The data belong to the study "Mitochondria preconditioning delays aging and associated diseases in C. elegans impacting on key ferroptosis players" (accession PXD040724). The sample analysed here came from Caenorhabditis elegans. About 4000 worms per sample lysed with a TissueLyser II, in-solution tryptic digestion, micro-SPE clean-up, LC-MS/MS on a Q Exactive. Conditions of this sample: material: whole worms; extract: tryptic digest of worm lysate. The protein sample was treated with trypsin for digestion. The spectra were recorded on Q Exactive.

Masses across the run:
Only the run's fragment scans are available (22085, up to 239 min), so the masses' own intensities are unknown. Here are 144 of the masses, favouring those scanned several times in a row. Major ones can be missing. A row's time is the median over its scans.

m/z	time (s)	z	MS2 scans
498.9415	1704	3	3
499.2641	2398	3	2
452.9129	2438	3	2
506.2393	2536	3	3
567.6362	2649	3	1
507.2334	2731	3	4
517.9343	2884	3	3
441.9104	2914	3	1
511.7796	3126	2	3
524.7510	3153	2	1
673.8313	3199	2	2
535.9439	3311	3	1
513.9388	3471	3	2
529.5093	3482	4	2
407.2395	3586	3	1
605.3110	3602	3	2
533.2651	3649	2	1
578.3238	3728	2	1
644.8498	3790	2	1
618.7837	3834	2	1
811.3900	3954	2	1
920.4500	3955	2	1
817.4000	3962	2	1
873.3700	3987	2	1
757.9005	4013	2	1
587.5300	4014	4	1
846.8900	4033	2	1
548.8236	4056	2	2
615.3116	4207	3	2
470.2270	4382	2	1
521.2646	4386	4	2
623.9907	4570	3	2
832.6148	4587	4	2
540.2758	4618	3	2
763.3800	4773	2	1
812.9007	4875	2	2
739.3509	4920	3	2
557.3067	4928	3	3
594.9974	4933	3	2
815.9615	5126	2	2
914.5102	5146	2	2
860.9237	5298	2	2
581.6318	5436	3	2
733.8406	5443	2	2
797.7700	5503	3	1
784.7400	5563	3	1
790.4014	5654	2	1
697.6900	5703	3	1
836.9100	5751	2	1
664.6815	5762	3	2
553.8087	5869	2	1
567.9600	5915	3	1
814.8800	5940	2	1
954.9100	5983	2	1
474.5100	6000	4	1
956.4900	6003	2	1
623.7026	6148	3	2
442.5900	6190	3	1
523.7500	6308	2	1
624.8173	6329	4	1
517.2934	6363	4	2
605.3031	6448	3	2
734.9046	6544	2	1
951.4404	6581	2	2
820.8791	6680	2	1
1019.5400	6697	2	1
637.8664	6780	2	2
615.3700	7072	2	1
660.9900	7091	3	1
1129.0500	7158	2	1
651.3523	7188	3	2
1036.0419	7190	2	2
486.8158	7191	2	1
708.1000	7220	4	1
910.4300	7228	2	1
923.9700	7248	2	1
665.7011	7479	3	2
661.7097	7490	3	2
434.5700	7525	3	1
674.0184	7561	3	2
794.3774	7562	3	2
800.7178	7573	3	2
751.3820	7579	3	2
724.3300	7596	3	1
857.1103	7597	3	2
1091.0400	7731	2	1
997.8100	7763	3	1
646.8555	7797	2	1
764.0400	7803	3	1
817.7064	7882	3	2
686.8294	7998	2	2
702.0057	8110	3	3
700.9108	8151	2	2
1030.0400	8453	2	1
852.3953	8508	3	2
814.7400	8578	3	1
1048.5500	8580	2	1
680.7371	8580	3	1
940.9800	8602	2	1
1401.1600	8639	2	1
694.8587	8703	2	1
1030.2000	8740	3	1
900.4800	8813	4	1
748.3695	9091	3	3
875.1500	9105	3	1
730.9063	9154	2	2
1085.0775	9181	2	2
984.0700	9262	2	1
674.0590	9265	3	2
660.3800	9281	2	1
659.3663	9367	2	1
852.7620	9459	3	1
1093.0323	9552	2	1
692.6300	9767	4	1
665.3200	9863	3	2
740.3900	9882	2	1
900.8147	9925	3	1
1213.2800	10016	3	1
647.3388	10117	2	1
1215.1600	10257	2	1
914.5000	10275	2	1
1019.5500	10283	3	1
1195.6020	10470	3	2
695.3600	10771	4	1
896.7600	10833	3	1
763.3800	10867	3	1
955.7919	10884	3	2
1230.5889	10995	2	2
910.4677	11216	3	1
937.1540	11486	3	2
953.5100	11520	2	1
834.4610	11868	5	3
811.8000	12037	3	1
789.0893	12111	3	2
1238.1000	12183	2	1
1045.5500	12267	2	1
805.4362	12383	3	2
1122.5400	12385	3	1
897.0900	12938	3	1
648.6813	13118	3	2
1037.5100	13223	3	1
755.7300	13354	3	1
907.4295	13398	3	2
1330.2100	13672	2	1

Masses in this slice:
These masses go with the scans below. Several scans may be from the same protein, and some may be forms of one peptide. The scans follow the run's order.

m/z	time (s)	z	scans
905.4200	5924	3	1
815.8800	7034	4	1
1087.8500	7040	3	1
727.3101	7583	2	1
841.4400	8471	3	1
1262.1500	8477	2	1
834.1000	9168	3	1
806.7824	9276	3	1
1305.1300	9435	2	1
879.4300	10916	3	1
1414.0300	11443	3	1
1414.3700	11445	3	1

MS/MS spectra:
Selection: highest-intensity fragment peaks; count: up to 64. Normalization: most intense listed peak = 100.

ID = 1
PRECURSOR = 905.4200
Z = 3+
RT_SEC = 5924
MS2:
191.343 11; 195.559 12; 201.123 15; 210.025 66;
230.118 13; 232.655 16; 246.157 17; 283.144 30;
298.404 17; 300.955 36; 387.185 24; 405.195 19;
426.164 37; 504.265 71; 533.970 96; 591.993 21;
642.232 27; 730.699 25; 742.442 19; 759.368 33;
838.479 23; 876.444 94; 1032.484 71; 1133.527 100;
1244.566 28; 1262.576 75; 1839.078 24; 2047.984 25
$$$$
Best candidate: KIDSLSTMPYC[Carbamidomethyl]GVETDENAVVEEK 90%
From: Probable methylenetetrahydrofolate reductase (NADPH) (mthf-1, Q17693)
Interpreted peaks: internal-SL (201.12), y3-H2O (387.19), y3 (405.20), y4 (504.27), b8 (876.44), y9 (1032.48), y10 (1133.53), y11-H2O (1244.57), y11 (1262.58)

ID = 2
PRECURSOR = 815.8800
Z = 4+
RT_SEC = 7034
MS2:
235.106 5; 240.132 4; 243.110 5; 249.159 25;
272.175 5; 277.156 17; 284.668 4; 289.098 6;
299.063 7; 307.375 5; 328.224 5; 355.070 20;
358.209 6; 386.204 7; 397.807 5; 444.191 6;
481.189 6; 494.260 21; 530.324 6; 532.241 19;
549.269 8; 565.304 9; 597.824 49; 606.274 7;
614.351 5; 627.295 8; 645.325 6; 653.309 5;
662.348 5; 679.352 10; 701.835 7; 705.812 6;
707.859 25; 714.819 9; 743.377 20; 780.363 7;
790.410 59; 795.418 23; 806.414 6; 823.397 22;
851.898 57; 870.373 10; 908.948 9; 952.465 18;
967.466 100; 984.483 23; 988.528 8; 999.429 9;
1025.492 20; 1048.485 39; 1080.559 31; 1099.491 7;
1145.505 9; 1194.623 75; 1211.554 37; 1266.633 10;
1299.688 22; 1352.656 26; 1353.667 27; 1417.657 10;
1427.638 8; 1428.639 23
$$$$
Best candidate: WIREEYGNYFSIGC[Carbamidomethyl]AGYPLGHPQAPSYK 90%
From: Probable methylenetetrahydrofolate reductase (NADPH) (mthf-1, Q17693)
Interpreted peaks: internal-FS (235.11), a2 (272.18), internal-GC[Carbamidomethyl]A (289.10), y4 (494.26), y15^3+ (549.27), y5 (565.30), y11^2+ (597.82), b9^2+ (606.27), y12^2+ (679.35), y13^2+ (707.86), b11-NH3^2+ (714.82), y14^2+ (743.38), y7 (790.41), y15^2+ (823.40), y16^2+ (851.90), y9-NH3 (967.47), y9 (984.48), y19^2+ (1025.49), b8 (1048.49), y10-NH3 (1080.56), y11 (1194.62), b9 (1211.55), b11-H2O (1427.64), b11-NH3 (1428.64)

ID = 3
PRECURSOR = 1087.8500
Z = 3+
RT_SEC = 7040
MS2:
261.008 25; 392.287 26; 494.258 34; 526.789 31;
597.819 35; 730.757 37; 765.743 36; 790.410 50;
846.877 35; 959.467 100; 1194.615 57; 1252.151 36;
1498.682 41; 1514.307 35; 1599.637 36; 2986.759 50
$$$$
Best candidate: WIREEYGNYFSIGC[Carbamidomethyl]AGYPLGHPQAPSYK with an M+1 precursor 55%
From: Probable methylenetetrahydrofolate reductase (NADPH) (mthf-1, Q17693), if the peptide is right
Interpreted peaks: y4 (494.26), y11^2+ (597.82), y7 (790.41), y11 (1194.62)

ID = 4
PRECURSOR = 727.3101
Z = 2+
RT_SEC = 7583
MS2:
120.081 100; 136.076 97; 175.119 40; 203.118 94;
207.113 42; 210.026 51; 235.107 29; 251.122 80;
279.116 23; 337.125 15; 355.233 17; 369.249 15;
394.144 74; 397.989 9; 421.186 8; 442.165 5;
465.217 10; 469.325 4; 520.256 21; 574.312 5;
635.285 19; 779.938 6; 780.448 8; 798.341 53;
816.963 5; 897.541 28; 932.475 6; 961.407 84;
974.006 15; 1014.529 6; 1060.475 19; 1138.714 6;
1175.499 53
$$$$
Best candidate: FMDVYYDVMDR 99%
From: NTF2-related export protein (nxt-1, Q9U757)
Interpreted peaks: Imm-F (120.08), Imm-Y (136.08), y1 (175.12), a2 (251.12), b2 (279.12), b3 (394.14), y3 (421.19), y4 (520.26), y5 (635.29), y6 (798.34), y7 (961.41), y8 (1060.48), y9 (1175.50)

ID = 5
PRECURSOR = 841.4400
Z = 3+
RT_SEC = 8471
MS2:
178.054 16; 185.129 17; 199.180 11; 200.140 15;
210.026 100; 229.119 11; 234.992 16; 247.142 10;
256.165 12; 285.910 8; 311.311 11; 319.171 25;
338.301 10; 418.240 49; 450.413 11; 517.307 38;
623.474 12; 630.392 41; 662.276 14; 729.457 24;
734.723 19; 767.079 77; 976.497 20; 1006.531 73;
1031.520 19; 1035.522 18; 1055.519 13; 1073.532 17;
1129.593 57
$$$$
Best candidate: IAAPTSNFDIVTYGNNDVLVVSGR 90%
From: Steroidogenic acute regulatory-like protein 1 (strl-1, O17883)
Interpreted peaks: b2 (185.13), b3 (256.17), y3 (319.17), y4 (418.24), y5 (517.31), y6 (630.39), internal-PTSNFD (662.28), y7 (729.46), b11 (1129.59)

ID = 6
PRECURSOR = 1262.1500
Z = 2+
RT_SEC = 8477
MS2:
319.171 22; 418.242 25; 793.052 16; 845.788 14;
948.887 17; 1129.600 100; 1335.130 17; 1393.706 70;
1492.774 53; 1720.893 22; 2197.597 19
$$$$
Best candidate: IAAPTSNFDIVTYGNNDVLVVSGR with an M+1 precursor 85%; alternatively IAAPTSN[Deamidated]FDIVTYGNNDVLVVSGR 5%
Either deamidation, or the instrument picked a heavier isotope.
From: Steroidogenic acute regulatory-like protein 1 (strl-1, O17883)
Interpreted peaks (first sequence): y3 (319.17), y4 (418.24), b11 (1129.60), b13 (1393.71), y14 (1492.77), y16 (1720.89)

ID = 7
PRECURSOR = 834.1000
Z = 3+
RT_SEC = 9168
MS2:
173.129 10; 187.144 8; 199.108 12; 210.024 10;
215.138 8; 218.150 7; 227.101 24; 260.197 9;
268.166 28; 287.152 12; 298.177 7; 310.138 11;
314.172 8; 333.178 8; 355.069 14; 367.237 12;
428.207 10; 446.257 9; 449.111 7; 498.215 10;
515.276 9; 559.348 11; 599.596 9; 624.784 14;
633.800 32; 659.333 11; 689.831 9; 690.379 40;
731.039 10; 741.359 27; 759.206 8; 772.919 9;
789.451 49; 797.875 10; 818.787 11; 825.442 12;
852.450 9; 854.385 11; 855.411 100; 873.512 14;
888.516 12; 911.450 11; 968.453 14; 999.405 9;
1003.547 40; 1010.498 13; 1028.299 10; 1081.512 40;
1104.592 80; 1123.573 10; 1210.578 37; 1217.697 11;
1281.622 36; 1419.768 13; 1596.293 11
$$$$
Best candidate: FRPNPENPETTLTDVVMLADLK 99%
From: Steroidogenic acute regulatory-like protein 1 (strl-1, O17883)
Interpreted peaks: internal-TL-CO (187.14), internal-PE-CO (199.11), internal-TL (215.14), internal-PE (227.10), y2 (260.20), b2-NH3 (287.15), internal-DVV (314.17), b7^2+ (428.21), y4 (446.26), b4 (515.28), y5 (559.35), b11-NH3^2+ (633.80), b12-H2O^2+ (689.83), y6 (690.38), b6 (741.36), y7 (789.45), b14-H2O^2+ (797.88), b7 (855.41), y8 (888.52), y9 (1003.55), b9 (1081.51), y10 (1104.59), y11 (1217.70), y13 (1419.77)

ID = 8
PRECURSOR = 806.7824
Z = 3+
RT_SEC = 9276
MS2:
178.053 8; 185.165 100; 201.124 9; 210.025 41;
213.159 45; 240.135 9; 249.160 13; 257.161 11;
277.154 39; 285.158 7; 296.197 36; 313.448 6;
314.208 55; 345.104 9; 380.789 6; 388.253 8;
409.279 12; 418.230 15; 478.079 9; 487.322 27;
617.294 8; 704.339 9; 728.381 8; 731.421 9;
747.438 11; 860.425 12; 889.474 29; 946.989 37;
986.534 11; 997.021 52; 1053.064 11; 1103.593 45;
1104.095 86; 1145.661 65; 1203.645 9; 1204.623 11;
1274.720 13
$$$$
Best candidate: LVTLVDNDFQKPSVLFDVLQK 90%
From: Probable methylenetetrahydrofolate reductase (NADPH) (mthf-1, Q17693)
Interpreted peaks: a2 (185.17), internal-VT (201.12), b2 (213.16), y2-H2O (257.16), b3-H2O (296.20), b3 (314.21), internal-DND (345.10), y3 (388.25), b4-H2O (409.28), y4 (487.32), y15^2+ (889.47), y16^2+ (946.99), y18^2+ (1053.06), y19^2+ (1103.59), y19^2+ isotope (1104.10), y10 (1145.66)

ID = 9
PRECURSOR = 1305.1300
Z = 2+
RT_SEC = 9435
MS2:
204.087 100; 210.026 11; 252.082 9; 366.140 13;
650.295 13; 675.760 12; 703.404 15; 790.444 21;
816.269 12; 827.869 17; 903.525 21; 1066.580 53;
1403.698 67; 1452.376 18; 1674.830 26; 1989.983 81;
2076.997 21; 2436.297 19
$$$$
Best candidate: WGNSSSPAFGDVSSYYLSNLTTVR with an M+1 precursor 85%; alternatively WGN[Deamidated]SSSPAFGDVSSYYLSNLTTVR 5%
Either deamidation, or the instrument picked a heavier isotope.
From: Probable methylenetetrahydrofolate reductase (NADPH) (mthf-1, Q17693)
Interpreted peaks (first sequence): y6 (703.40), y7 (790.44), y8 (903.53), y9 (1066.58), y12 (1403.70), y15 (1674.83), y18 (1989.98), y19 (2077.00)

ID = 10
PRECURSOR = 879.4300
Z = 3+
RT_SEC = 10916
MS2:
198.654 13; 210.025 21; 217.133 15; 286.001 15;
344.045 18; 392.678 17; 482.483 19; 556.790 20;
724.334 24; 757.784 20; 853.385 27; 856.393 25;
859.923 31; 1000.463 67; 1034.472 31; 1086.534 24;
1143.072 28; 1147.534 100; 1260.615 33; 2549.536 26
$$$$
Best candidate: AKC[Carbamidomethyl]DAGANFVITQLFFEAETFEK 60%
From: Probable methylenetetrahydrofolate reductase (NADPH) (mthf-1, Q17693), if the peptide is right
Interpreted peaks: y8 (1000.46), b10 (1034.47), y10 (1260.62)

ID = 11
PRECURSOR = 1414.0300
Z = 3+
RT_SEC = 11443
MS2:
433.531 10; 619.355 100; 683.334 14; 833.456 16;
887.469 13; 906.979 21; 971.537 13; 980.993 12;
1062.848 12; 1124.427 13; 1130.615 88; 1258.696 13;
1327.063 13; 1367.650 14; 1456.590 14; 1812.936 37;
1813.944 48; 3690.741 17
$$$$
Best candidate: DSTFDKTNSEETTPIAVTWGVFPGSEIAQPTVVDPLSFR with an M+1 precursor 60%
From: Probable methylenetetrahydrofolate reductase (NADPH) (mthf-1, Q17693), if the peptide is right
Interpreted peaks: y5 (619.36), y7 (833.46), y17^2+ (906.98), y10 (1130.62), y11 (1258.70), b13 (1456.59), y17 (1812.94), y17 isotope (1813.94)

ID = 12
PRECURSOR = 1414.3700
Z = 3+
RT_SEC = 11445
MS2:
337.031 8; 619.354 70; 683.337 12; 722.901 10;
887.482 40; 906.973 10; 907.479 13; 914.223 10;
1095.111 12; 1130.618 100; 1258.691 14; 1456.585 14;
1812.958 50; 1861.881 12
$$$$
Best candidate: DSTFDKTNSEETTPIAVTWGVFPGSEIAQPTVVDPLSFR with an M+2 precursor 60%
From: Probable methylenetetrahydrofolate reductase (NADPH) (mthf-1, Q17693), if the peptide is right
Interpreted peaks: y5 (619.35), y17^2+ (906.97), y17^2+ isotope (907.48), y10 (1130.62), y11 (1258.69), b13 (1456.59), y17 (1812.96)

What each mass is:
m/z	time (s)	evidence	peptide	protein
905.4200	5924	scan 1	KIDSLSTMPYC[Carbamidomethyl]GVETDENAVVEEK	mthf-1
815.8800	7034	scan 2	WIREEYGNYFSIGC[Carbamidomethyl]AGYPLGHPQAPSYK	mthf-1
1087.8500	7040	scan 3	WIREEYGNYFSIGC[Carbamidomethyl]AGYPLGHPQAPSYK with an M+1 precursor (uncertain)	mthf-1, if the peptide is right
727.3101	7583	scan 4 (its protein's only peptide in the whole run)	FMDVYYDVMDR	nxt-1 (rests on one peptide)
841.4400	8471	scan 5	IAAPTSNFDIVTYGNNDVLVVSGR	strl-1
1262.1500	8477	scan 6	IAAPTSNFDIVTYGNNDVLVVSGR with an M+1 precursor	strl-1
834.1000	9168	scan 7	FRPNPENPETTLTDVVMLADLK	strl-1
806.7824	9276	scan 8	LVTLVDNDFQKPSVLFDVLQK	mthf-1
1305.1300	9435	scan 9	WGNSSSPAFGDVSSYYLSNLTTVR with an M+1 precursor	mthf-1
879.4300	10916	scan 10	AKC[Carbamidomethyl]DAGANFVITQLFFEAETFEK (uncertain)	mthf-1, if the peptide is right
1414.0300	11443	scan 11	DSTFDKTNSEETTPIAVTWGVFPGSEIAQPTVVDPLSFR with an M+1 precursor (uncertain)	mthf-1, if the peptide is right
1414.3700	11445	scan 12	DSTFDKTNSEETTPIAVTWGVFPGSEIAQPTVVDPLSFR with an M+2 precursor (uncertain)	mthf-1, if the peptide is right

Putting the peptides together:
- Scans 1, 2, 8 and 9: 4 peptides of Probable methylenetetrahydrofolate reductase (NADPH) (mthf-1, Q17693). These scans cover residues 18-41, 194-221, 403-426 and 636-656 of its 663 residues. Scans 3, 10, 11 and 12 may belong here too.
- Scans 5, 6 and 7: 2 peptides of Steroidogenic acute regulatory-like protein 1 (strl-1, O17883). These scans cover residues 132-155 and 201-222 of its 259 residues.